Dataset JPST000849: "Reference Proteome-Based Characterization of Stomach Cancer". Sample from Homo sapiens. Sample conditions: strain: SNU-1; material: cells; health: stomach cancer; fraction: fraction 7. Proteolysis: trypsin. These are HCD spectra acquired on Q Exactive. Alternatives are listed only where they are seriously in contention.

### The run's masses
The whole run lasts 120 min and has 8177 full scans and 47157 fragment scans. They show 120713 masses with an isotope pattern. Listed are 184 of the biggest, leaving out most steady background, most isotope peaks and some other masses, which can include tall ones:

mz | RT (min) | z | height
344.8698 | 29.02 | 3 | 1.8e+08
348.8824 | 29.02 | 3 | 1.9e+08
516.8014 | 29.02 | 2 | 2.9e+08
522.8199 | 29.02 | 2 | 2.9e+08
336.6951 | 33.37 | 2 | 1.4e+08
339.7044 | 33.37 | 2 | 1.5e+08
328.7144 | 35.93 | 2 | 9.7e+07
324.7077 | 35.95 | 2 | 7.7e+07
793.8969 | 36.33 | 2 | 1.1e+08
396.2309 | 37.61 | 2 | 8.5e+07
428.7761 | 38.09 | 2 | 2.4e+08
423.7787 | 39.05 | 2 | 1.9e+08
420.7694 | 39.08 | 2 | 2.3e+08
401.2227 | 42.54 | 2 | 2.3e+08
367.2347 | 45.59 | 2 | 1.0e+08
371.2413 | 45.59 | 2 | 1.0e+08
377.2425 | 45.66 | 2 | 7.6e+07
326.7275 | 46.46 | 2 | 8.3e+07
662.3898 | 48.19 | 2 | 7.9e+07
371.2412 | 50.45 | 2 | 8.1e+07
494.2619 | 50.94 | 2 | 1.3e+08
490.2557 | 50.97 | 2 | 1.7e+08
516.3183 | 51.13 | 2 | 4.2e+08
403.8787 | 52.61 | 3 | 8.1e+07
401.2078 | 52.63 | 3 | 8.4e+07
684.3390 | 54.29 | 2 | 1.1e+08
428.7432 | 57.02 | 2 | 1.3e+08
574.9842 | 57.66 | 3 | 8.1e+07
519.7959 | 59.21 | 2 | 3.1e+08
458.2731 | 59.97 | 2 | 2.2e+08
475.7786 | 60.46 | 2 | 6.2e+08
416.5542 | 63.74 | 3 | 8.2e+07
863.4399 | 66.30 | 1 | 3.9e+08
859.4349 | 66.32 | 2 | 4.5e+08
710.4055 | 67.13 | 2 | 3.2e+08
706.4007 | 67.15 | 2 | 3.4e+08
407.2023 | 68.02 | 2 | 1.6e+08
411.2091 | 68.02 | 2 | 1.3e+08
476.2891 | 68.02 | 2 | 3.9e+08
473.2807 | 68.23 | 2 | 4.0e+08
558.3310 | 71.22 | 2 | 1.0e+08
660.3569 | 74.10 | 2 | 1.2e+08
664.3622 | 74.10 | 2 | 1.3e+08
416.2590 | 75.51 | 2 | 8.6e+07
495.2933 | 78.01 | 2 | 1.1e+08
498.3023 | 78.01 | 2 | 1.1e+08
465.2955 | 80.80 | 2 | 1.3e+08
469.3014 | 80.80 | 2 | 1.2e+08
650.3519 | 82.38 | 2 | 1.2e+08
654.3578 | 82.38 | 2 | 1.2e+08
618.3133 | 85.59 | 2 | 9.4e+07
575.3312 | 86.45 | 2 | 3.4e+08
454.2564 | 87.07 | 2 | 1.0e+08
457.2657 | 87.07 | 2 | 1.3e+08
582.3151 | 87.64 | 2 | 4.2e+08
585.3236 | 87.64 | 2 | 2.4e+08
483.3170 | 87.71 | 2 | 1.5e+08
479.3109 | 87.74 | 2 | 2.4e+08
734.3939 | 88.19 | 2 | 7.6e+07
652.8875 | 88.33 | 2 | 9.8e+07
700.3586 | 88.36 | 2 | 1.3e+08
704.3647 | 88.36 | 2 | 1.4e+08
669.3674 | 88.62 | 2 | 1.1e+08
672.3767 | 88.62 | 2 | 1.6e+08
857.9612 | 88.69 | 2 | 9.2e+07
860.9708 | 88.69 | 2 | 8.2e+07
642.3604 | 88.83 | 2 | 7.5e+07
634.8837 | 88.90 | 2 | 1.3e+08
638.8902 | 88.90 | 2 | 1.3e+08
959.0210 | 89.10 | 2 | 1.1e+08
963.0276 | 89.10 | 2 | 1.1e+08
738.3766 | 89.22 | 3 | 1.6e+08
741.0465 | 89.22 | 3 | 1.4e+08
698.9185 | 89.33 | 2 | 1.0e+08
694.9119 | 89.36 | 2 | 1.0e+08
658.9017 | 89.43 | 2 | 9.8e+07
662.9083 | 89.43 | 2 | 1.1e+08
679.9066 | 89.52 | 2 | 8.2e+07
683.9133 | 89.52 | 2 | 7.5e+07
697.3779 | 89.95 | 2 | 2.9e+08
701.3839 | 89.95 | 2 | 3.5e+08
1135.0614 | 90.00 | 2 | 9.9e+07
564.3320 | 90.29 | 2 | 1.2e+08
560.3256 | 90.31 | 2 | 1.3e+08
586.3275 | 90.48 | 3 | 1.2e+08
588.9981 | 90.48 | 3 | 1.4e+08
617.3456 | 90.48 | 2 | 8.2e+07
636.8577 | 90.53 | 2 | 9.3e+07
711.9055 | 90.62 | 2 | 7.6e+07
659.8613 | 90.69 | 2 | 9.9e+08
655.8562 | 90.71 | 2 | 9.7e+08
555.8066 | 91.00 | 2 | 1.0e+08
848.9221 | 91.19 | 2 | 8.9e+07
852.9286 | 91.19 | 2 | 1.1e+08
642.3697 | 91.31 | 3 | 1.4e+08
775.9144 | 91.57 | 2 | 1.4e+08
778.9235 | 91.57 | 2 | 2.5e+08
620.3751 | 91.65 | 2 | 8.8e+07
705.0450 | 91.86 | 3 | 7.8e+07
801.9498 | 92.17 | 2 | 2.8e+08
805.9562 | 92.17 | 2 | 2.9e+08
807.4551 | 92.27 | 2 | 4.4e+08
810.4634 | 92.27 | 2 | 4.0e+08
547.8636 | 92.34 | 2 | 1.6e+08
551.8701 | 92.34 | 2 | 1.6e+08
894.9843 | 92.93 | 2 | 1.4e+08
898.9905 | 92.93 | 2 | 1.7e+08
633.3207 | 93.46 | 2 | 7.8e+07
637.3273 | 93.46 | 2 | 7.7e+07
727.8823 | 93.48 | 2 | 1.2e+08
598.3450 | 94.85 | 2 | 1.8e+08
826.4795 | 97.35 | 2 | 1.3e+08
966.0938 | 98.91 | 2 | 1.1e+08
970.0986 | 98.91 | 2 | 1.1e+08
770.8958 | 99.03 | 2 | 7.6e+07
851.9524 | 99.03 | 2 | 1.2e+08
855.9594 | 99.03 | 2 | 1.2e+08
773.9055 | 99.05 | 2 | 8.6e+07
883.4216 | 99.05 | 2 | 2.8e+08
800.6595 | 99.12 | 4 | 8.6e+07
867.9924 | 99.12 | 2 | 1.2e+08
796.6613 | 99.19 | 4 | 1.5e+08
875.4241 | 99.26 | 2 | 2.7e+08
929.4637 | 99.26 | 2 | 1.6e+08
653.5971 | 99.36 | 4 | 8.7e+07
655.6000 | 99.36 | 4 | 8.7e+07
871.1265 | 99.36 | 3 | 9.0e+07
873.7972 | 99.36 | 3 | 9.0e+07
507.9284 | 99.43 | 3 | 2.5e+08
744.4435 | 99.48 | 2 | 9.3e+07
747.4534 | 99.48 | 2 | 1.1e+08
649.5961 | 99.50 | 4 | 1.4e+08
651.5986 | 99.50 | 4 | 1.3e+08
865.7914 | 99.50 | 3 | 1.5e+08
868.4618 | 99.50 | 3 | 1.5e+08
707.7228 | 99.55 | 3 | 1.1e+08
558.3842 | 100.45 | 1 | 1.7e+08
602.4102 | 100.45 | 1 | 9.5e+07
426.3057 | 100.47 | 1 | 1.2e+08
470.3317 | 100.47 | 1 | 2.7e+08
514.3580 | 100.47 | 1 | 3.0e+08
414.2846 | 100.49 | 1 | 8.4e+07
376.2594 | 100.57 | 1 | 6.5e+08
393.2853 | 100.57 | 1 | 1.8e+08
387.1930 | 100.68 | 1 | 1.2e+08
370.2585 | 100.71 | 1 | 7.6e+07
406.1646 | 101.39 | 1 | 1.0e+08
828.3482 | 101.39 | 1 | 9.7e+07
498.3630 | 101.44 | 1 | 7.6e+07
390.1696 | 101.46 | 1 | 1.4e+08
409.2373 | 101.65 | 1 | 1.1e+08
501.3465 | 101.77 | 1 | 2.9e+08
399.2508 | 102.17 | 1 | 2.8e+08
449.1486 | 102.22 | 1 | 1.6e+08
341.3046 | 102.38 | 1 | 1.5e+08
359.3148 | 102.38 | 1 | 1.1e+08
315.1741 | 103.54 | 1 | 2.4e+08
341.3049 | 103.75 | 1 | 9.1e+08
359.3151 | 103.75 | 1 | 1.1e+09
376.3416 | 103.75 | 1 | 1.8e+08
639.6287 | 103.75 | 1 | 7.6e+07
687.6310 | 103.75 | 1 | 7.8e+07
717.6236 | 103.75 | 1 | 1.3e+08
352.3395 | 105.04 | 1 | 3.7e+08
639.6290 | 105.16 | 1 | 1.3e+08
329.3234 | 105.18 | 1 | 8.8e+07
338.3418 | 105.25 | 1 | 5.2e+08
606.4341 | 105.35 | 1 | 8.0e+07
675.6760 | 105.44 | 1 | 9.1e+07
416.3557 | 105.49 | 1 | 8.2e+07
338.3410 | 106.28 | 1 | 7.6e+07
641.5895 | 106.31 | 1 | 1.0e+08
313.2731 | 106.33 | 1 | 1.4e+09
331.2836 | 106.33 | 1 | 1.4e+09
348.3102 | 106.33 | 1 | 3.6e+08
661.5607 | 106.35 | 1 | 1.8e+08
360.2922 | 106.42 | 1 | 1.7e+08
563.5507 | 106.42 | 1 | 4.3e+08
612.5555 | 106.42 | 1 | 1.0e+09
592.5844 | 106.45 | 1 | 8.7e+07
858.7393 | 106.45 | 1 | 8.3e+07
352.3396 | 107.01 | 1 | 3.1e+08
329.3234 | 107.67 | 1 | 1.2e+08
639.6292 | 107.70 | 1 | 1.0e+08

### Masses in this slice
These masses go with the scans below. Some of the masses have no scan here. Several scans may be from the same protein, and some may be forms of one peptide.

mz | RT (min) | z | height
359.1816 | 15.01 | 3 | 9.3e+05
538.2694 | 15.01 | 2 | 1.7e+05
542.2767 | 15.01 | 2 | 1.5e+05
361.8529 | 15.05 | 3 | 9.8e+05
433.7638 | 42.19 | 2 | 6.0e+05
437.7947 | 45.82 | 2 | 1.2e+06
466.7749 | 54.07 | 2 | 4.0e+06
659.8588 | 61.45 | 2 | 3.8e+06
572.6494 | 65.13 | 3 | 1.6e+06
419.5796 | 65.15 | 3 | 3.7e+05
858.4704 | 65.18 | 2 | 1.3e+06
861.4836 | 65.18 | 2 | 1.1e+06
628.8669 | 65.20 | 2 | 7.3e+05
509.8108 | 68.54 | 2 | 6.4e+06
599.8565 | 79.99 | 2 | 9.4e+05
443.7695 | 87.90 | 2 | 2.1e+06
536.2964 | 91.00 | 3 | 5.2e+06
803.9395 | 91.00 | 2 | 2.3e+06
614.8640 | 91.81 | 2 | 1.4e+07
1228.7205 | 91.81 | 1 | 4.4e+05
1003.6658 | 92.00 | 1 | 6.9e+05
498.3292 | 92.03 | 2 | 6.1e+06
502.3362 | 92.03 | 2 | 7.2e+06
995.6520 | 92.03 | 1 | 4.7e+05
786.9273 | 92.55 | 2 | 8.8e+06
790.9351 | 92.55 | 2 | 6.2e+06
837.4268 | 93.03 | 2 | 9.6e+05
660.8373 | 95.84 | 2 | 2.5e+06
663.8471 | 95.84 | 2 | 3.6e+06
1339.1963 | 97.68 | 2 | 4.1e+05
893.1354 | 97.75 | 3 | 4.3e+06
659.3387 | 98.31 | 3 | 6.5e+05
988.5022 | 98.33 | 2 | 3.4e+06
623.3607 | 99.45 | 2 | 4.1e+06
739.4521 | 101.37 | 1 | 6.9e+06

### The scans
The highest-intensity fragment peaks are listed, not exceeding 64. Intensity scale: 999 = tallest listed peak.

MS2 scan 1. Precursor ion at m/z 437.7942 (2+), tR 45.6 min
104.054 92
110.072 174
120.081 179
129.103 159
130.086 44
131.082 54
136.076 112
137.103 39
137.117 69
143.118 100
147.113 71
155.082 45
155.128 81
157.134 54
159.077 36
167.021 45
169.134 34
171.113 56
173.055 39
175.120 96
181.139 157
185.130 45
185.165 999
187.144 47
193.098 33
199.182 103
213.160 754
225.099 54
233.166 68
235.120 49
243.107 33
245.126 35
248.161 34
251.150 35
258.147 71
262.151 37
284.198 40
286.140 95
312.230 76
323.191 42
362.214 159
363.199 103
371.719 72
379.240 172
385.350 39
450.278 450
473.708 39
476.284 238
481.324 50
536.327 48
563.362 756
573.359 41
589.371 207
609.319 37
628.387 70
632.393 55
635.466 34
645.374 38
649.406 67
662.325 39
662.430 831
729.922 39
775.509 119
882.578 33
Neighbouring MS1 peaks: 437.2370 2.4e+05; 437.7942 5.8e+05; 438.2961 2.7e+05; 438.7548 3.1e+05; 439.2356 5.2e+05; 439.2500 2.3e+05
Call: VLVLAPTR[Label:13C(6)]
Posterior probability: 0.99
Peak assignments: {"157.134": "internal LA-CO", "181.139": "y1", "185.130": "internal LA", "185.165": "a2", "213.160": "b2", "284.198": "internal VLA", "312.230": "b3", "362.214": "y3-NH3", "379.240": "y3", "450.278": "y4", "563.362": "y5", "662.430": "y6", "775.509": "y7"}

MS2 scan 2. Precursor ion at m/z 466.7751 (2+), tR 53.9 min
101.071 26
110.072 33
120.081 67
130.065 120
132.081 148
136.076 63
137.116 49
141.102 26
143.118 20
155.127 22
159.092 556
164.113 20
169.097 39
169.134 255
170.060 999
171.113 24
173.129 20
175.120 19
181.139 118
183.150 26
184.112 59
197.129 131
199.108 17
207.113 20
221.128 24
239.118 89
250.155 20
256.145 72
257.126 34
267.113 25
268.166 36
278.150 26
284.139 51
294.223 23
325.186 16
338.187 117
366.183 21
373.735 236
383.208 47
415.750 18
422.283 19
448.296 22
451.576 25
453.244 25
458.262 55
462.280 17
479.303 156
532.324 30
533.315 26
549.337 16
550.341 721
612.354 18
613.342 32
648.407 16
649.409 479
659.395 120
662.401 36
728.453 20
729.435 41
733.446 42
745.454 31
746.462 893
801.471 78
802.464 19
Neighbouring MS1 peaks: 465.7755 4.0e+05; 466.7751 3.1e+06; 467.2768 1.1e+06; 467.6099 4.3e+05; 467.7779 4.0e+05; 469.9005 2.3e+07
Call: WPVAGQIR[Label:13C(6)]
Posterior probability: 0.99
Peak assignments: {"101.071": "immonium Q", "143.118": "internal VA-CO", "159.092": "immonium W", "164.113": "y1-NH3", "169.134": "internal PV-CO", "171.113": "internal VA", "181.139": "y1", "197.129": "internal PV", "256.145": "a2", "257.126": "internal AGQ", "268.166": "internal PVA", "284.139": "b2", "294.223": "y2", "325.186": "internal PVAG", "373.735": "y7²⁺", "383.208": "b3", "422.283": "y3", "453.244": "internal PVAGQ", "458.262": "precursor-NH3²⁺", "462.280": "y4-NH3", "479.303": "y4", "533.315": "y5-NH3", "550.341": "y5", "649.409": "y6", "729.435": "y7-NH3", "746.462": "y7"}

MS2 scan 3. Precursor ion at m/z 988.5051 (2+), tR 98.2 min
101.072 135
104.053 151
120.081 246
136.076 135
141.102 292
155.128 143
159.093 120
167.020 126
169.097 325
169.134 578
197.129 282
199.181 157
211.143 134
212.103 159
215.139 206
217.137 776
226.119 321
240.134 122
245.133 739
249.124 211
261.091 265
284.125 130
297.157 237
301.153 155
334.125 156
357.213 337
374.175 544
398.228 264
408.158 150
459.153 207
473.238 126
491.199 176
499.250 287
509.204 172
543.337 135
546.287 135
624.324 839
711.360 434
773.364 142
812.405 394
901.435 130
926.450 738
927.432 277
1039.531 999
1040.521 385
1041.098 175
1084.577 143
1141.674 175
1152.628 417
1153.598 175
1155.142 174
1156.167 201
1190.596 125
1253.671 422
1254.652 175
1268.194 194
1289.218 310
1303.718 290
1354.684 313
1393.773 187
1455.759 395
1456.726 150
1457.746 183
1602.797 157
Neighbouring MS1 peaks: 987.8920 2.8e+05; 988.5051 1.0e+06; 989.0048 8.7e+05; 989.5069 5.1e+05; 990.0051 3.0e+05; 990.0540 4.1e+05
Call: IMEFTTTLLNTSPEGWK[Label:13C(6)15N(2)]
Posterior probability: 0.99
Peak assignments: {"104.053": "immonium M", "120.081": "immonium F", "155.128": "y1", "159.093": "immonium W", "197.129": "internal TL-H2O", "215.139": "internal TL", "217.137": "a2", "245.133": "b2", "249.124": "internal FT", "261.091": "internal ME", "284.125": "internal PEG", "374.175": "b3", "398.228": "y3", "408.158": "internal MEF", "509.204": "internal MEFT", "624.324": "y5", "711.360": "y6", "812.405": "y7", "926.450": "y8", "1039.531": "y9", "1152.628": "y10", "1253.671": "y11", "1455.759": "y13"}

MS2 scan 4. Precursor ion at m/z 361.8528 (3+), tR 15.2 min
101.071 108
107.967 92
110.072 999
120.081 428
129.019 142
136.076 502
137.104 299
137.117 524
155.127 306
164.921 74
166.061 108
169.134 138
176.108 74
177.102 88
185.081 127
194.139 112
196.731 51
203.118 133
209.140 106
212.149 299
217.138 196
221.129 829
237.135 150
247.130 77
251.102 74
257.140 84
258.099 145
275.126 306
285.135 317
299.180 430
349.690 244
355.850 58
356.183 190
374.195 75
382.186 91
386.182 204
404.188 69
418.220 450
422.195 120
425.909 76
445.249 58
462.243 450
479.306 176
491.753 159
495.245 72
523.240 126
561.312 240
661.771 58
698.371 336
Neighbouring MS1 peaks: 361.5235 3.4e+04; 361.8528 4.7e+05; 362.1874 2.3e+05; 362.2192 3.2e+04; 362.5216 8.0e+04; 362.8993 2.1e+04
Call: TFHHVYSGK[Label:13C(6)15N(2)]
Posterior probability: 0.99
Peak assignments: {"110.072": "immonium H", "120.081": "immonium F", "136.076": "immonium Y", "137.117": "y1-H2O", "155.127": "y1", "194.139": "y2-H2O", "209.140": "internal HV-CO", "212.149": "y2", "221.129": "a2", "237.135": "internal HV", "247.130": "internal HH-CO", "251.102": "internal YS", "257.140": "internal FH-CO", "275.126": "internal HH", "285.135": "internal FH", "299.180": "y3", "349.690": "y6²⁺", "355.850": "precursor-H2O³⁺", "374.195": "internal HHV", "386.182": "b3", "418.220": "y7²⁺", "422.195": "internal FHH", "462.243": "y4", "491.753": "y8²⁺", "495.245": "a4", "523.240": "b4", "561.312": "y5", "698.371": "y6"}

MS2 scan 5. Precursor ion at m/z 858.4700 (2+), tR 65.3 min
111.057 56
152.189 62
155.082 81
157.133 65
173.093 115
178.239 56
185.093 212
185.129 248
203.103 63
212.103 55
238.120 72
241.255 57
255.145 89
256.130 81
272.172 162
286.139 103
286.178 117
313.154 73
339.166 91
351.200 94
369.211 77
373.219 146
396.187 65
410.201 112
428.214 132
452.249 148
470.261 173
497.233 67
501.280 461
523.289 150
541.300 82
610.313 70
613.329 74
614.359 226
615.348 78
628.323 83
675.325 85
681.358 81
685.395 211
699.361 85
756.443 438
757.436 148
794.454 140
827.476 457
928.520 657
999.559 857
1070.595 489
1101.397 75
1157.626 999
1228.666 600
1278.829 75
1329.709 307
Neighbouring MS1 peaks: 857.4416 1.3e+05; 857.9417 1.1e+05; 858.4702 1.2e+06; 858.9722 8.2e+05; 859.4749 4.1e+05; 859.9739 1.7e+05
Call: IATTTASAATAAAIGATPR
Posterior probability: 0.99
Peak assignments: {"155.082": "internal AT-H2O", "157.133": "a2", "173.093": "internal AT", "185.093": "internal TT-H2O", "185.129": "b2", "203.103": "internal TT", "255.145": "y2-NH3", "272.172": "y2", "286.178": "b3", "369.211": "b4-H2O", "373.219": "y3", "470.261": "b5-H2O", "501.280": "y5", "541.300": "b6-H2O", "614.359": "y6", "628.323": "b7-H2O", "685.395": "y7", "699.361": "b8-H2O", "756.443": "y8", "827.476": "y9", "928.520": "y10", "999.559": "y11", "1070.595": "y12", "1157.626": "y13", "1228.666": "y14", "1329.709": "y15"}

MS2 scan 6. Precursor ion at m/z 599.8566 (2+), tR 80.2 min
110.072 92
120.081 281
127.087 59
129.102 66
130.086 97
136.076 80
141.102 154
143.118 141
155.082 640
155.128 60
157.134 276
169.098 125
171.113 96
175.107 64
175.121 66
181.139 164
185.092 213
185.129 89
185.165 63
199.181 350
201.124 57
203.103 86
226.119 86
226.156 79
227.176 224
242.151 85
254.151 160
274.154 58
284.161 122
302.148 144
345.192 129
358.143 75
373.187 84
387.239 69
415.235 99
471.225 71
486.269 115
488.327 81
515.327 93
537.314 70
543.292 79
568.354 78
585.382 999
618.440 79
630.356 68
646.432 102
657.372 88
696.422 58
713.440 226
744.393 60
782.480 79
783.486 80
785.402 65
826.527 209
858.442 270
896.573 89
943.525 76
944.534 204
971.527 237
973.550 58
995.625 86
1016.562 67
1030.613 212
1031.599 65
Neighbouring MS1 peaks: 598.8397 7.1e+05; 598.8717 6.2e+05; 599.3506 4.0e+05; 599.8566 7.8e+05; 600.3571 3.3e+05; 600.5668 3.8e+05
Call: APGFLQPPPLR[Label:13C(6)]
Posterior probability: 0.99
Peak assignments: {"120.081": "immonium F", "141.102": "a2", "169.098": "b2", "181.139": "y1", "226.119": "b3", "302.148": "internal PGF", "345.192": "a4", "373.187": "b4", "415.235": "internal PGFL", "486.269": "b5", "488.327": "y4", "543.292": "internal PGFLQ", "568.354": "y5-NH3", "585.382": "y5", "713.440": "y6", "826.527": "y7", "1030.613": "y9"}

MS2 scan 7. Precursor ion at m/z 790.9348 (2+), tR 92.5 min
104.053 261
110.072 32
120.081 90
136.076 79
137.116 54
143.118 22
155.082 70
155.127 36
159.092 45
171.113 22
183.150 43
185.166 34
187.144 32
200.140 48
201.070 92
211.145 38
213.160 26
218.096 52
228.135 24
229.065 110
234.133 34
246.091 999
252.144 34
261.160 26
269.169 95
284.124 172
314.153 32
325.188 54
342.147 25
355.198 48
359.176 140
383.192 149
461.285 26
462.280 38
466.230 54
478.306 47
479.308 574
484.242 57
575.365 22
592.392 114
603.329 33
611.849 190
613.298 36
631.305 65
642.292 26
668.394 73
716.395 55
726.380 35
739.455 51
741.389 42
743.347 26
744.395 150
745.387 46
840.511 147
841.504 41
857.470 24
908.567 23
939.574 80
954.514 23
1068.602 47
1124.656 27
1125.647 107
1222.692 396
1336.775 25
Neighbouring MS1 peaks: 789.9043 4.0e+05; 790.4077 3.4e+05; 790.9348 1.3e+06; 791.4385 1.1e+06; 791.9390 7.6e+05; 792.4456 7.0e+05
Call: MNLPGEVTFLPLNK[Label:13C(6)15N(2)]
Posterior probability: 0.99
Peak assignments: {"104.053": "immonium M", "120.081": "immonium F", "137.116": "y1-H2O", "155.082": "internal PG", "155.127": "y1", "183.150": "internal LP-CO", "200.140": "internal NL-CO", "211.145": "internal LP", "218.096": "a2", "228.135": "internal NL", "229.065": "b2-NH3", "246.091": "b2", "252.144": "y2-NH3", "261.160": "internal FL", "269.169": "y2", "284.124": "internal PGE", "325.188": "internal NLP", "342.147": "b3-NH3", "359.176": "b3", "383.192": "internal PGEV", "461.285": "y8-H2O²⁺", "462.280": "y4-NH3", "479.308": "y4", "484.242": "internal PGEVT", "575.365": "y5-NH3", "592.392": "y5", "603.329": "y11-NH3²⁺", "611.849": "y11²⁺", "631.305": "internal PGEVTF", "642.292": "b6", "668.394": "y12²⁺", "739.455": "y6", "840.511": "y7", "939.574": "y8", "1125.647": "y10", "1222.692": "y11"}

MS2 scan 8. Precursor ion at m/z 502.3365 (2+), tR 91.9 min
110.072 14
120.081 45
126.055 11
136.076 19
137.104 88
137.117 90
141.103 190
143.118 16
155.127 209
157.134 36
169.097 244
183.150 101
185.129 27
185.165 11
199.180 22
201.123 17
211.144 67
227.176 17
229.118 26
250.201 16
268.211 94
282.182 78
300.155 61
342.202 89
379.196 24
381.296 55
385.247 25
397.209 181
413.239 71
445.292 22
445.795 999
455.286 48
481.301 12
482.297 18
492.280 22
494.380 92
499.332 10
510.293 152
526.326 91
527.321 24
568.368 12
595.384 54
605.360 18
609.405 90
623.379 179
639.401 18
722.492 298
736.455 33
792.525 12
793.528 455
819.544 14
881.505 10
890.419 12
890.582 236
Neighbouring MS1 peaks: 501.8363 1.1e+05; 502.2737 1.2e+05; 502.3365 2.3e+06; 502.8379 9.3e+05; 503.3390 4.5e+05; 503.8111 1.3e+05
Call: IPALDLLIK[Label:13C(6)15N(2)]
Posterior probability: 0.99
Peak assignments: {"137.117": "y1-H2O", "141.103": "internal PA-CO", "155.127": "y1", "157.134": "internal AL-CO", "169.097": "internal PA", "183.150": "a2", "185.129": "internal AL", "199.180": "internal LL-CO", "201.123": "internal LD-CO", "211.144": "b2", "227.176": "internal LL", "229.118": "internal LD", "250.201": "y2-H2O", "268.211": "y2", "282.182": "b3", "300.155": "internal ALD", "342.202": "internal LDL", "381.296": "y3", "397.209": "internal PALD", "413.239": "internal ALDL", "445.795": "y8²⁺", "455.286": "internal LDLL", "482.297": "a5", "492.280": "b5-H2O", "494.380": "y4", "510.293": "b5", "595.384": "a6", "609.405": "y5", "623.379": "b6", "722.492": "y6", "736.455": "b7", "793.528": "y7", "890.582": "y8"}

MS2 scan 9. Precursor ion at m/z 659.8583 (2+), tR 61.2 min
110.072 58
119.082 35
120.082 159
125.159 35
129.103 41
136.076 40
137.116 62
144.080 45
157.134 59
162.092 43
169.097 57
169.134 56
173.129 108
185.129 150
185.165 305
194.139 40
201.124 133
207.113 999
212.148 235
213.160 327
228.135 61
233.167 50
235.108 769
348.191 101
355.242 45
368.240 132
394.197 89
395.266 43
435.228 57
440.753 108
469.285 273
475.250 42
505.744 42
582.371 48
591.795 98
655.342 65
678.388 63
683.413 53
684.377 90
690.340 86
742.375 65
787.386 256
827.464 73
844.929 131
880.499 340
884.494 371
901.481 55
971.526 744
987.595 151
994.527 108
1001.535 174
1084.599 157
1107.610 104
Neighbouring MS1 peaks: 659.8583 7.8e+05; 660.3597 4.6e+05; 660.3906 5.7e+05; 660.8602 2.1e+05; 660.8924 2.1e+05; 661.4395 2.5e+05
Call: SFISGGSTITGVGK[Label:13C(6)15N(2)]
Posterior probability: 0.99
Peak assignments: {"120.082": "immonium F", "137.116": "y1-H2O", "173.129": "internal IS-CO", "194.139": "y2-H2O", "201.124": "internal IS", "207.113": "a2", "212.148": "y2", "235.108": "b2", "348.191": "b3", "368.240": "y4", "435.228": "b4", "469.285": "y5", "582.371": "y6", "683.413": "y7", "827.464": "y9", "884.494": "y10", "971.526": "y11", "1084.599": "y12"}

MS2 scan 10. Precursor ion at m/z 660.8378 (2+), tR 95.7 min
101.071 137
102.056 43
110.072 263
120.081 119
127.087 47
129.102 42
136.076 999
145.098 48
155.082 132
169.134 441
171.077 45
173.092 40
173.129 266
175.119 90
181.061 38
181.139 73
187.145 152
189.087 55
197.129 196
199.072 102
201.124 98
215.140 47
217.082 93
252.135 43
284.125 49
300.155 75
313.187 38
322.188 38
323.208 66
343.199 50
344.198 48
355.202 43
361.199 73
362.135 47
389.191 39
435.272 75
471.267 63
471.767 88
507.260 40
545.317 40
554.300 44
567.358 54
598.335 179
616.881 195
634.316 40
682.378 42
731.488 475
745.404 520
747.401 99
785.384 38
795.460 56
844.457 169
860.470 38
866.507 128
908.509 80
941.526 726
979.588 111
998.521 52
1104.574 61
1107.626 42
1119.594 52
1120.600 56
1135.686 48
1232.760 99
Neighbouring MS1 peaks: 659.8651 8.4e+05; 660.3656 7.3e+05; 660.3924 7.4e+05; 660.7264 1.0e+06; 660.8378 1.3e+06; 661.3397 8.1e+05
Call: ESYPVFYLFR
Posterior probability: 0.99
Peak assignments: {"102.056": "a1", "120.081": "immonium F", "136.076": "immonium Y", "169.134": "internal PV-CO", "175.119": "y1", "189.087": "a2", "197.129": "internal PV", "199.072": "b2-H2O", "217.082": "b2", "322.188": "y2", "344.198": "internal PVF", "362.135": "b3-H2O", "435.272": "y3", "471.267": "y7²⁺", "507.260": "internal YPVF", "598.335": "y4", "745.404": "y5", "941.526": "y7"}

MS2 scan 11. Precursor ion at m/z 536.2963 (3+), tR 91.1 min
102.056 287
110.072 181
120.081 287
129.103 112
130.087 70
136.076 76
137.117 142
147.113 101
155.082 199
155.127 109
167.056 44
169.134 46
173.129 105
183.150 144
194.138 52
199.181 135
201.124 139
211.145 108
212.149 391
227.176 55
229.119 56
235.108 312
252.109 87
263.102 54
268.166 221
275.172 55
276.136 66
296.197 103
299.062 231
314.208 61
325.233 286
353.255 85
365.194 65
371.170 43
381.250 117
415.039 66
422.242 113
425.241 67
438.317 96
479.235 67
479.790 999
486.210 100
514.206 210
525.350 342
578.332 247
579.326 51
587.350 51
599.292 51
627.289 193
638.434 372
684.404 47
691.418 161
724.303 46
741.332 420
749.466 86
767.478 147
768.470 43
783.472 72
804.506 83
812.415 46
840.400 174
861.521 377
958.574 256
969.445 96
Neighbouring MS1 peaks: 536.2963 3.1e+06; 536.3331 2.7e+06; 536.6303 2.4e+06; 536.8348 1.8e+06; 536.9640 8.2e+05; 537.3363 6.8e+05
Call: DFNHINVELSLLGK[Label:13C(6)15N(2)]
Posterior probability: 0.99
Peak assignments: {"102.056": "immonium E", "110.072": "immonium H", "120.081": "immonium F", "137.117": "y1-H2O", "155.127": "y1", "173.129": "internal LS-CO", "194.138": "y2-H2O", "199.181": "internal LL-CO", "201.124": "internal LS", "212.149": "y2", "227.176": "internal LL", "229.119": "internal VE", "235.108": "a2", "252.109": "internal NH", "263.102": "b2", "296.197": "internal LSL-H2O", "314.208": "internal LSL", "325.233": "y3", "365.194": "internal NHI", "371.170": "b6²⁺", "438.317": "y4", "479.235": "internal NHIN", "486.210": "a4", "514.206": "b4", "525.350": "y5", "599.292": "a5", "627.289": "b5", "638.434": "y6", "724.303": "b6-NH3", "741.332": "b6", "749.466": "y7-H2O", "767.478": "y7", "840.400": "b7", "969.445": "b8"}

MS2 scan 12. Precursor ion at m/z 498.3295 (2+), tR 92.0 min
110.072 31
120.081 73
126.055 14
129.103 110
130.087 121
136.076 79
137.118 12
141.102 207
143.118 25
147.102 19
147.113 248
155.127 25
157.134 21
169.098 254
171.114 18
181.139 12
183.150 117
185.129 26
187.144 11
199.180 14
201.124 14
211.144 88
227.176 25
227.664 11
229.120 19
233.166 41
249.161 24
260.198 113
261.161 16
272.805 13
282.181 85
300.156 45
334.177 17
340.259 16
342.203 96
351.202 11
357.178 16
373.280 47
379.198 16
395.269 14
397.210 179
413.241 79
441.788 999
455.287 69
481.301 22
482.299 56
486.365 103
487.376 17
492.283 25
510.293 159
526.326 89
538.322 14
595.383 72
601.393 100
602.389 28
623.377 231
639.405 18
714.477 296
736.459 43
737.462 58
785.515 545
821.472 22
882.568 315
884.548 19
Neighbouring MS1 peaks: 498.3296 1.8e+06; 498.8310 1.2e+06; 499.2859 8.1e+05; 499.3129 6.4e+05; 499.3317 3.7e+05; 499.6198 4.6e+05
Compared with scan 8, the neutral mass is about 8.01 Da lighter. Recurring here: that scan's b2, b3, b5, b6 and b7. Shifted by that mass: scan 8's y1 to 147.113, y2 to 260.198, y3 to 373.280, y4 to 486.365, y5 to 601.393.
Call: IPALDLLIK
Posterior probability: 0.99
Peak assignments: {"129.103": "y1-H2O", "130.087": "y1-NH3", "141.102": "internal PA-CO", "147.113": "y1", "157.134": "internal AL-CO", "169.098": "internal PA", "183.150": "a2", "185.129": "internal AL", "199.180": "internal LL-CO", "201.124": "internal LD-CO", "211.144": "b2", "227.176": "internal LL", "229.120": "internal LD", "260.198": "y2", "282.181": "b3", "300.156": "internal ALD", "340.259": "internal LLI", "342.203": "internal LDL", "373.280": "y3", "395.269": "b4", "397.210": "internal PALD", "413.241": "internal ALDL", "441.788": "y8²⁺", "455.287": "internal LDLL", "482.299": "a5", "486.365": "y4", "492.283": "b5-H2O", "510.293": "b5", "595.383": "a6", "601.393": "y5", "623.377": "b6", "714.477": "y6", "736.459": "b7", "785.515": "y7", "882.568": "y8"}

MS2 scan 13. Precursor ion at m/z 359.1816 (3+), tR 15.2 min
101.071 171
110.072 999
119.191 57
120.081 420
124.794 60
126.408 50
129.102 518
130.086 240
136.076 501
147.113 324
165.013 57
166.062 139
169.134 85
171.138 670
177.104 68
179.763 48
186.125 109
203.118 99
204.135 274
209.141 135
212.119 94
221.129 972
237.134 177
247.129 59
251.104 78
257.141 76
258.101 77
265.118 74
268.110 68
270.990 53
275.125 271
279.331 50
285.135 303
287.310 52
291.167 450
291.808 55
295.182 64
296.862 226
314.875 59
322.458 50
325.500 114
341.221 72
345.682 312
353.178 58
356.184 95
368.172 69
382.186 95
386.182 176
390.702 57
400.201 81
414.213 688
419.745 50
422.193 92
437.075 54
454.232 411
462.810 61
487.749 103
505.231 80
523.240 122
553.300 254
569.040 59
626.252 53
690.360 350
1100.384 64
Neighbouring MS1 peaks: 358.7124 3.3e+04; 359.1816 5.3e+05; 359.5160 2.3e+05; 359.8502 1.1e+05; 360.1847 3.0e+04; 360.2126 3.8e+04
Against scan 4, this peptide measures about 8.01 Da lighter. The peaks in common include scan 4's b3 and b4. Moved by the same mass: that scan's y1 to 147.113, y2 to 204.135, y3 to 291.167, y4 to 454.232, y5 to 553.300.
Call: TFHHVYSGK
Posterior probability: 0.99
Peak assignments: {"110.072": "immonium H", "120.081": "immonium F", "129.102": "y1-H2O", "130.086": "y1-NH3", "136.076": "immonium Y", "147.113": "y1", "186.125": "y2-H2O", "204.135": "y2", "209.141": "internal HV-CO", "221.129": "a2", "237.134": "internal HV", "247.129": "internal HH-CO", "251.104": "internal YS", "257.141": "internal FH-CO", "275.125": "internal HH", "285.135": "internal FH", "291.167": "y3", "325.500": "y8³⁺", "345.682": "y6²⁺", "353.178": "precursor-H2O³⁺", "368.172": "b3-H2O", "386.182": "b3", "400.201": "internal HVY", "414.213": "y7²⁺", "422.193": "internal FHH", "454.232": "y4", "487.749": "y8²⁺", "505.231": "b4-H2O", "523.240": "b4", "553.300": "y5", "690.360": "y6"}

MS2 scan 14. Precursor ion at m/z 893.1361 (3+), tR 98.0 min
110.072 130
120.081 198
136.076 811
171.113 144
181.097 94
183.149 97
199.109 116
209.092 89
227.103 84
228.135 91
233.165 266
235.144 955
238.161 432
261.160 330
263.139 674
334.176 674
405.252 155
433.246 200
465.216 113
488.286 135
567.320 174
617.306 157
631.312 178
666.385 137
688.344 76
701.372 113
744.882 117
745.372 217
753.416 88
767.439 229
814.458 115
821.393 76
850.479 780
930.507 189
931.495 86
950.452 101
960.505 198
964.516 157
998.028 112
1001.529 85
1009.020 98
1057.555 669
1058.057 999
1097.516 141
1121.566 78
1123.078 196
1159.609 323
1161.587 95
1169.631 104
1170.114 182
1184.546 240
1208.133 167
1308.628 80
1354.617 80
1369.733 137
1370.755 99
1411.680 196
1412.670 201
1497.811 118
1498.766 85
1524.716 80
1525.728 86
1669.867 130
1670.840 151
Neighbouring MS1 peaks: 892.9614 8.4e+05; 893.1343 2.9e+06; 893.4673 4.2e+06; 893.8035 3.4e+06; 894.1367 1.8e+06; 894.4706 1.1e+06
Call: YVAVMPPHIGDQPLTGAYTVTLDGR[Label:13C(6)]
Posterior probability: 0.90
Peak assignments: {"110.072": "immonium H", "136.076": "immonium Y", "171.113": "internal VA", "235.144": "a2", "238.161": "y2", "263.139": "b2", "334.176": "b3", "405.252": "a4", "433.246": "b4", "567.320": "y5", "617.306": "internal PPHIGD", "666.385": "y6", "767.439": "y7", "930.507": "y8", "960.505": "y18²⁺", "1001.529": "y9", "1009.020": "y19²⁺", "1057.555": "y20²⁺", "1058.057": "y20²⁺ iso1", "1123.078": "y21²⁺", "1159.609": "y11", "1208.133": "y23²⁺", "1308.628": "b12", "1369.733": "y13", "1497.811": "y14", "1669.867": "y16"}

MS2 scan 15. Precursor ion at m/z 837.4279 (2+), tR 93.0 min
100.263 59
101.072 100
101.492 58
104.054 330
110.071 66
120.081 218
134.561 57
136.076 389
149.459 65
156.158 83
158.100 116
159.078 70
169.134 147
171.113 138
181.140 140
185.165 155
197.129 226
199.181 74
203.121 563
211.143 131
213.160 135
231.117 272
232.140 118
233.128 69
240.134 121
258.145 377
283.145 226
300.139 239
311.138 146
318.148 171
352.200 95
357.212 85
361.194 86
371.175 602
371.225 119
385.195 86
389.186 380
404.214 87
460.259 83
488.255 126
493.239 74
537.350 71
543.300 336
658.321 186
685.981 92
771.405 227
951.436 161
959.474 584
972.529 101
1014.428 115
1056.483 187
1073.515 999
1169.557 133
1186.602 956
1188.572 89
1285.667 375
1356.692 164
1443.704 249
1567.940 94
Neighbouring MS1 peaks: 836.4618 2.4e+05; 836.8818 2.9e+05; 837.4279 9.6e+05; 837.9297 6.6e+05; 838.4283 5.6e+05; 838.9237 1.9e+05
Call: MVSAVLNGMLDQSFR[Label:13C(6)]
Posterior probability: 0.99
Peak assignments: {"101.072": "immonium Q", "104.054": "immonium M", "120.081": "immonium F", "159.078": "internal SA", "171.113": "internal AV", "181.140": "y1", "185.165": "internal VL-CO", "203.121": "a2", "213.160": "internal VL", "231.117": "b2", "240.134": "internal VSA-H2O", "258.145": "internal VSA", "300.139": "b3-H2O", "318.148": "b3", "357.212": "internal VSAV", "371.175": "b4-H2O", "389.186": "b4", "460.259": "a5", "488.255": "b5", "543.300": "y4", "658.321": "y5", "771.405": "y6", "959.474": "y8", "1056.483": "y9-NH3", "1073.515": "y9", "1186.602": "y10", "1285.667": "y11", "1356.692": "y12"}

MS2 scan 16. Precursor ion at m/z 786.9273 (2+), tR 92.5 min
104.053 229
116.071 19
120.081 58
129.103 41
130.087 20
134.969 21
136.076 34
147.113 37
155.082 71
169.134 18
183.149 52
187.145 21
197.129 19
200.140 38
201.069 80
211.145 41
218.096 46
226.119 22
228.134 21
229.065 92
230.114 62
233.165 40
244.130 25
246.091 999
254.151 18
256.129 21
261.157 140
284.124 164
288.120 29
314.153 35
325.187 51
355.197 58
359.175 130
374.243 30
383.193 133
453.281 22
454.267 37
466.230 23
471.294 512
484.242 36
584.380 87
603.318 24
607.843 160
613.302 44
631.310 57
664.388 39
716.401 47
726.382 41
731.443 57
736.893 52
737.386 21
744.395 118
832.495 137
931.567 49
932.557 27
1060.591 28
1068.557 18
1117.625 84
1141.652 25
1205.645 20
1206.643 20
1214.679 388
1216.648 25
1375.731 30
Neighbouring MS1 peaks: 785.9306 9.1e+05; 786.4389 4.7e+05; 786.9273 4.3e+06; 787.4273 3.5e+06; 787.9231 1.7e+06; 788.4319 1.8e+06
Relative to scan 7, this peptide measures about 8.02 Da lighter. Shared peaks include that scan's b2 and b3. Shifted by that mass: that scan's y1 to 147.113, y2 to 261.157, y4 to 471.294, y5 to 584.380, y6 to 731.443.
Call: MNLPGEVTFLPLNK
Posterior probability: 0.99
Peak assignments: {"104.053": "immonium M", "120.081": "immonium F", "129.103": "y1-H2O", "130.087": "y1-NH3", "147.113": "y1", "155.082": "internal PG", "183.149": "internal LP-CO", "200.140": "internal NL-CO", "211.145": "internal LP", "218.096": "a2", "228.134": "internal NL", "229.065": "b2-NH3", "244.130": "y2-NH3", "246.091": "b2", "261.157": "y2", "284.124": "internal PGE", "325.187": "internal NLP", "359.175": "b3", "374.243": "y3", "383.193": "internal PGEV", "453.281": "y4-H2O", "454.267": "y4-NH3", "471.294": "y4", "484.242": "internal PGEVT", "584.380": "y5", "607.843": "y11²⁺", "631.310": "internal PGEVTF", "664.388": "y12²⁺", "731.443": "y6", "832.495": "y7", "931.567": "y8", "1117.625": "y10", "1214.679": "y11"}

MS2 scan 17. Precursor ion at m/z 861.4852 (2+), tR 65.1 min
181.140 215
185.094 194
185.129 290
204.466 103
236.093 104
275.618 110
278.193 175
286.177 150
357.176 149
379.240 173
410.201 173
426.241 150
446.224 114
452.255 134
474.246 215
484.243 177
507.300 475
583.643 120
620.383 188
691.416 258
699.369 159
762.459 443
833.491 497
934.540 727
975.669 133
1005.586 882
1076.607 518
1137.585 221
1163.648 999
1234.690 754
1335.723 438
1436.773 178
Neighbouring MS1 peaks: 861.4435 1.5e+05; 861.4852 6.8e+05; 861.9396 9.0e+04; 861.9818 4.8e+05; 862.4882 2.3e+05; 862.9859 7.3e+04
Relative to scan 5, this peptide measures about 6.03 Da heavier. Recurring here: that scan's b2 and b3. Shifted by that mass: that scan's y3 to 379.240, y5 to 507.300, y6 to 620.383, y7 to 691.416, y8 to 762.459.
Call: IATTTASAATAAAIGATPR[Label:13C(6)]
Posterior probability: 0.90
Peak assignments: {"181.140": "y1", "185.129": "b2", "278.193": "y2", "286.177": "b3", "379.240": "y3", "507.300": "y5", "620.383": "y6", "691.416": "y7", "699.369": "b8-H2O", "762.459": "y8", "833.491": "y9", "934.540": "y10", "1005.586": "y11", "1076.607": "y12", "1163.648": "y13", "1234.690": "y14", "1335.723": "y15", "1436.773": "y16"}

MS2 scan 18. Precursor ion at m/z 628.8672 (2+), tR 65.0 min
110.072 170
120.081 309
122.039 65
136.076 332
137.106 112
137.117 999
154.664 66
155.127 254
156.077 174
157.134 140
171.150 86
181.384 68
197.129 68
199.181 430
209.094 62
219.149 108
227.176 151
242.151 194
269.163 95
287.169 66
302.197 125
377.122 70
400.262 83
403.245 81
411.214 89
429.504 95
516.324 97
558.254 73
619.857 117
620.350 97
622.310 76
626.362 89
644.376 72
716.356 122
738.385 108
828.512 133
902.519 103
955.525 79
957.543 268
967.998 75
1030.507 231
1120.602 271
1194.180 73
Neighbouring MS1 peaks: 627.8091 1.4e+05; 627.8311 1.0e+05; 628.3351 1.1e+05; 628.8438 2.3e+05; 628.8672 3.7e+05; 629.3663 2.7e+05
Call: K[Label:13C(6)15N(2)]YEAIQLTFK[Label:13C(6)15N(2)]
Posterior probability: 0.99
Peak assignments: {"120.081": "immonium F", "136.076": "immonium Y", "137.117": "y1-H2O", "155.127": "y1", "302.197": "y2", "403.245": "y3", "411.214": "b3-H2O", "516.324": "y4", "619.857": "precursor-H2O²⁺", "620.350": "precursor-NH3²⁺", "626.362": "y5-H2O", "644.376": "y5", "828.512": "y7", "955.525": "b8", "957.543": "y8", "1120.602": "y9"}

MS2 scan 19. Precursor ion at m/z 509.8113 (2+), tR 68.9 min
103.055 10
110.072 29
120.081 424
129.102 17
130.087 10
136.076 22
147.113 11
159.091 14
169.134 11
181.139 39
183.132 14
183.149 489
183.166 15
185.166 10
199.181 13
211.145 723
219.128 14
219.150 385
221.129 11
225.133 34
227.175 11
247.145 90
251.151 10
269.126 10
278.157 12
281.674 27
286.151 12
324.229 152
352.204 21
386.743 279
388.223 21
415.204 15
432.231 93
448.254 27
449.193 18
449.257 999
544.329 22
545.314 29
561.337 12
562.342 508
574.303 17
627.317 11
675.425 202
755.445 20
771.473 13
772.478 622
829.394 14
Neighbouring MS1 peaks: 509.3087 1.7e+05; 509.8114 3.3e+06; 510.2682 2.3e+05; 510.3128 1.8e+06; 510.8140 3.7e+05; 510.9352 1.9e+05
Call: FVPLLPGNR[Label:13C(6)]
Posterior probability: 0.99
Peak assignments: {"120.081": "immonium F", "181.139": "y1", "183.149": "internal PL-CO", "199.181": "internal LL-CO", "211.145": "internal PL", "219.150": "a2", "225.133": "y4²⁺", "227.175": "internal LL", "247.145": "b2", "269.126": "internal PGN", "278.157": "y2-NH3", "281.674": "y5²⁺", "324.229": "internal PLL", "352.204": "y3", "386.743": "y7²⁺", "432.231": "y4-NH3", "449.257": "y4", "545.314": "y5-NH3", "562.342": "y5", "675.425": "y6", "755.445": "y7-NH3", "772.478": "y7"}

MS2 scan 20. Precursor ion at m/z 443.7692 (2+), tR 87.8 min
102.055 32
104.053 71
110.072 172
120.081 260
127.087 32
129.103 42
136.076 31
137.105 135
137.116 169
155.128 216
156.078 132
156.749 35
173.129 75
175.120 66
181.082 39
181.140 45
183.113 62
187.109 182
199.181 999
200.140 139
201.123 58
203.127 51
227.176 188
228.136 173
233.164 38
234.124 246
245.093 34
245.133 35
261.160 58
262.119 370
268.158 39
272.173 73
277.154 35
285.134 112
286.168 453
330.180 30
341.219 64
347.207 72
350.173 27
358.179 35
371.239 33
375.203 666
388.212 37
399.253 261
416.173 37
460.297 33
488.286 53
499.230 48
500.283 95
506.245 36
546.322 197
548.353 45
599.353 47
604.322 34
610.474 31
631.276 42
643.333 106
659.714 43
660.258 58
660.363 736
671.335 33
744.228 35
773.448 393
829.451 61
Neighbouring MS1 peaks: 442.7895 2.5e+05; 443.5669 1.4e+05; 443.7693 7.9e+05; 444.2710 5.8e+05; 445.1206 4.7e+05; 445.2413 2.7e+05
Call: LLNFLMK[Label:13C(6)15N(2)]
Posterior probability: 0.99
Peak assignments: {"104.053": "immonium M", "120.081": "immonium F", "137.116": "y1-H2O", "155.128": "y1", "199.181": "a2", "200.140": "internal LN-CO", "227.176": "b2", "228.136": "internal LN", "233.164": "internal FL-CO", "234.124": "internal NF-CO", "245.133": "internal LM", "261.160": "internal FL", "262.119": "internal NF", "268.158": "y2-H2O", "286.168": "y2", "341.219": "b3", "375.203": "internal LNF", "399.253": "y3", "488.286": "b4", "506.245": "internal NFLM", "546.322": "y4", "643.333": "y5-NH3", "660.363": "y5", "773.448": "y6"}

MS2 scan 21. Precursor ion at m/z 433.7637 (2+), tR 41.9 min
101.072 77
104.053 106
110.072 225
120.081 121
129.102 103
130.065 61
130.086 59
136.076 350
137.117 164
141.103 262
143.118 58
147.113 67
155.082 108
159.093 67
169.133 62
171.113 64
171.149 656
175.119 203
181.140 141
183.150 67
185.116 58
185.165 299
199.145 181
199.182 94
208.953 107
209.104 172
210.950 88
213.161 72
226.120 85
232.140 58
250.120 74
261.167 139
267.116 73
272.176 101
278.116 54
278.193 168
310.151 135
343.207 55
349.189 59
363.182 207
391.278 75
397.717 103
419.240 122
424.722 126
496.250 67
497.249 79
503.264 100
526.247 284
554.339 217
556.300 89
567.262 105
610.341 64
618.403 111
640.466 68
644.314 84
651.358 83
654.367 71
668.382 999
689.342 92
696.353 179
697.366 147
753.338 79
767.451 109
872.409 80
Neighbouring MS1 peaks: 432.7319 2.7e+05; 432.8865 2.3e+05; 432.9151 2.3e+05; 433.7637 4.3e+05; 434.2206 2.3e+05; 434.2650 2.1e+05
Call: VVNYLPR[Label:13C(6)]
Posterior probability: 0.99
Peak assignments: {"136.076": "immonium Y", "171.149": "a2", "181.140": "y1", "199.145": "b2", "261.167": "y2-NH3", "278.193": "y2", "391.278": "y3", "554.339": "y4", "651.358": "y5-NH3", "668.382": "y5", "767.451": "y6"}

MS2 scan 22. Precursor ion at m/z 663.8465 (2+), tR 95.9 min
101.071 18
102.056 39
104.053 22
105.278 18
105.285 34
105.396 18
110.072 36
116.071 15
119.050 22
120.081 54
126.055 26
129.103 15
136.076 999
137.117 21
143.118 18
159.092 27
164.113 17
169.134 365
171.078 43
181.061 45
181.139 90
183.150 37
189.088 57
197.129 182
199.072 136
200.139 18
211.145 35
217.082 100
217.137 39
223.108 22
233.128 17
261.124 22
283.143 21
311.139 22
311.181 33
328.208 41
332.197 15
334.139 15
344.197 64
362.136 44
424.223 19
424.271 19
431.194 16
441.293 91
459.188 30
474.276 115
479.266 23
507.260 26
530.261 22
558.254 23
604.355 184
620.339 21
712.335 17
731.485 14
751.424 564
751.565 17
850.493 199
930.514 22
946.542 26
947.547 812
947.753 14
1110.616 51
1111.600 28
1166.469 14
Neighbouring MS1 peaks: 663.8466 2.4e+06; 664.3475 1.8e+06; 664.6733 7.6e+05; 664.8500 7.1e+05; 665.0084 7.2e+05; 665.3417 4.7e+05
Against scan 10, the neutral mass is about 6.02 Da heavier. Shared peaks include that scan's b2. Shifted by that mass: that scan's y1 to 181.139, y2 to 328.208, y3 to 441.293, y4 to 604.355, y5 to 751.424.
Call: ESYPVFYLFR[Label:13C(6)]
Posterior probability: 0.99
Peak assignments: {"102.056": "a1", "120.081": "immonium F", "136.076": "immonium Y", "164.113": "y1-NH3", "169.134": "internal PV-CO", "181.139": "y1", "189.088": "a2", "197.129": "internal PV", "199.072": "b2-H2O", "217.082": "b2", "233.128": "internal YP-CO", "261.124": "internal YP", "283.143": "internal FY-CO", "311.139": "internal FY", "311.181": "y2-NH3", "328.208": "y2", "344.197": "internal PVF", "362.136": "b3-H2O", "424.223": "internal FYL", "441.293": "y3", "459.188": "b4-H2O", "474.276": "y7²⁺", "507.260": "internal YPVF", "558.254": "b5-H2O", "604.355": "y4", "751.424": "y5", "850.493": "y6", "930.514": "y7-NH3", "947.547": "y7", "1110.616": "y8"}

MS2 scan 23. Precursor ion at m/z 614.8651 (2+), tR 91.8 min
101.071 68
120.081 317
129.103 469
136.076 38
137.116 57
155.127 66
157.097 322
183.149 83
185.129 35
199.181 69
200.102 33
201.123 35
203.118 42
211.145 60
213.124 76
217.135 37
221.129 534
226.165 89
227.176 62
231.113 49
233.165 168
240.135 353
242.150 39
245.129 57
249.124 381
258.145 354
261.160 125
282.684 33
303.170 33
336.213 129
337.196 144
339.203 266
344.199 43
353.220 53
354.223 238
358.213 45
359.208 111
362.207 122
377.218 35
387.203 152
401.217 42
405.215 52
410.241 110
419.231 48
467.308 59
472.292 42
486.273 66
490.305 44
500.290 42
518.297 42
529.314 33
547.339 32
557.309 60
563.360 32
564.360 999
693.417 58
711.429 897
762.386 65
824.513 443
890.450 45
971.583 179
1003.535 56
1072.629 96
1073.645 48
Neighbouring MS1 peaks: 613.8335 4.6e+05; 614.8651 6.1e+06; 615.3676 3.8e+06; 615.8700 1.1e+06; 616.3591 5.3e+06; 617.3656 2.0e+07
Call: GVTFLFPIQAK[Label:13C(6)15N(2)]
Posterior probability: 0.99
Peak assignments: {"101.071": "immonium Q", "120.081": "immonium F", "129.103": "a2", "137.116": "y1-H2O", "155.127": "y1", "157.097": "b2", "183.149": "internal PI-CO", "200.102": "internal QA", "201.123": "internal VT", "211.145": "internal PI", "217.135": "internal FP-CO", "221.129": "internal TF-CO", "226.165": "y2", "231.113": "internal TF-H2O", "233.165": "internal FL-CO", "240.135": "b3-H2O", "242.150": "internal IQ", "245.129": "internal FP", "249.124": "internal TF", "258.145": "b3", "261.160": "internal FL", "282.684": "y5²⁺", "336.213": "y3-H2O", "337.196": "y3-NH3", "339.203": "internal PIQ", "344.199": "internal TFL-H2O", "354.223": "y3", "358.213": "internal LFP", "362.207": "internal TFL", "377.218": "a4", "387.203": "b4-H2O", "405.215": "b4", "410.241": "internal PIQA", "467.308": "y4", "486.273": "internal FPIQ", "490.305": "a5", "500.290": "b5-H2O", "518.297": "b5", "547.339": "y5-NH3", "564.360": "y5", "711.429": "y6", "824.513": "y7", "971.583": "y8", "1072.629": "y9"}

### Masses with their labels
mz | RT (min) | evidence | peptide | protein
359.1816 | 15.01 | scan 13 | TFHHVYSGK | DDX21
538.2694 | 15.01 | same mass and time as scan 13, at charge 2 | TFHHVYSGK | DDX21
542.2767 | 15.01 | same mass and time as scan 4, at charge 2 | TFHHVYSGK[Label:13C(6)15N(2)] | DDX21
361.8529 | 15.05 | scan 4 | TFHHVYSGK[Label:13C(6)15N(2)] | DDX21
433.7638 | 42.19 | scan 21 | VVNYLPR[Label:13C(6)] | LRBA
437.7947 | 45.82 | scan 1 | VLVLAPTR[Label:13C(6)] | DDX21 (or a close relative)
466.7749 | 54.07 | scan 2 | WPVAGQIR[Label:13C(6)] | PRKDC
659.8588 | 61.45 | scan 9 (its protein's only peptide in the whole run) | SFISGGSTITGVGK[Label:13C(6)15N(2)] | MET (rests on one peptide)
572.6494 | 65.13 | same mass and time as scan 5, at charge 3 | IATTTASAATAAAIGATPR | NUMA1
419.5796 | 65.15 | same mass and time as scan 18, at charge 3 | K[Label:13C(6)15N(2)]YEAIQLTFK[Label:13C(6)15N(2)] | SMC3
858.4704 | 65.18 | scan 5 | IATTTASAATAAAIGATPR | NUMA1
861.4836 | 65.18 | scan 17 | IATTTASAATAAAIGATPR[Label:13C(6)] | NUMA1
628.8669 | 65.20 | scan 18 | K[Label:13C(6)15N(2)]YEAIQLTFK[Label:13C(6)15N(2)] | SMC3
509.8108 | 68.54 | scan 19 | FVPLLPGNR[Label:13C(6)] | PRKDC
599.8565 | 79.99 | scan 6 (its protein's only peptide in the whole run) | APGFLQPPPLR[Label:13C(6)] | PAIP1 (rests on one peptide)
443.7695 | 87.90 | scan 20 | LLNFLMK[Label:13C(6)15N(2)] | PRKDC
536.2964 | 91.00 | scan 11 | DFNHINVELSLLGK[Label:13C(6)15N(2)] | RPL9
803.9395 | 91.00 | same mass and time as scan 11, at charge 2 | DFNHINVELSLLGK[Label:13C(6)15N(2)] | RPL9
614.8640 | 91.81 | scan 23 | GVTFLFPIQAK[Label:13C(6)15N(2)] | DDX21
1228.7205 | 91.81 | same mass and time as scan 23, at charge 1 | GVTFLFPIQAK[Label:13C(6)15N(2)] | DDX21
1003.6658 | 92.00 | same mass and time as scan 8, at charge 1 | IPALDLLIK[Label:13C(6)15N(2)] | PRKDC
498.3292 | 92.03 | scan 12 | IPALDLLIK | PRKDC
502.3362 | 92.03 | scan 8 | IPALDLLIK[Label:13C(6)15N(2)] | PRKDC
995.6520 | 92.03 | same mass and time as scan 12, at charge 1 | IPALDLLIK | PRKDC
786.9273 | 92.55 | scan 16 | MNLPGEVTFLPLNK | SMC3
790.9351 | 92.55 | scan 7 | MNLPGEVTFLPLNK[Label:13C(6)15N(2)] | SMC3
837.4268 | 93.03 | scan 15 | MVSAVLNGMLDQSFR[Label:13C(6)] | PRKDC
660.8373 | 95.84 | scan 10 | ESYPVFYLFR | ERP29
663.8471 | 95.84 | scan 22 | ESYPVFYLFR[Label:13C(6)] | ERP29
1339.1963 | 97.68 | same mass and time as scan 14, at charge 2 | YVAVMPPHIGDQPLTGAYTVTLDGR[Label:13C(6)] | BLVRB
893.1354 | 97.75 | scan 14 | YVAVMPPHIGDQPLTGAYTVTLDGR[Label:13C(6)] | BLVRB
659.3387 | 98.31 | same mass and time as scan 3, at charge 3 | IMEFTTTLLNTSPEGWK[Label:13C(6)15N(2)] | PRKDC
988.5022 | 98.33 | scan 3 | IMEFTTTLLNTSPEGWK[Label:13C(6)15N(2)] | PRKDC
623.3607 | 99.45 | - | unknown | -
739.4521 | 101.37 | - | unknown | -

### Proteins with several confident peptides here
- Scans 1, 4, 13 and 23: 3 peptides of Nucleolar RNA helicase 2 (DDX21, Q9NR30). These scans cover residues 205-224 and 263-270 of its 783 residues. 1 of the peptides could also come from a close relative.
- Scans 2, 3, 8, 12, 15, 19 and 20: 6 peptides of DNA-dependent protein kinase catalytic subunit (PRKDC, P78527). These scans cover residues 125-133, 1194-1202, 1341-1357, 1592-1606, 2215-2221 and 2629-2636 of its 4128 residues.
- Scans 7, 16 and 18: 2 peptides of Structural maintenance of chromosomes protein 3 (SMC3, Q9UQE7). These scans cover residues 579-592 and 1025-1034 of its 1217 residues.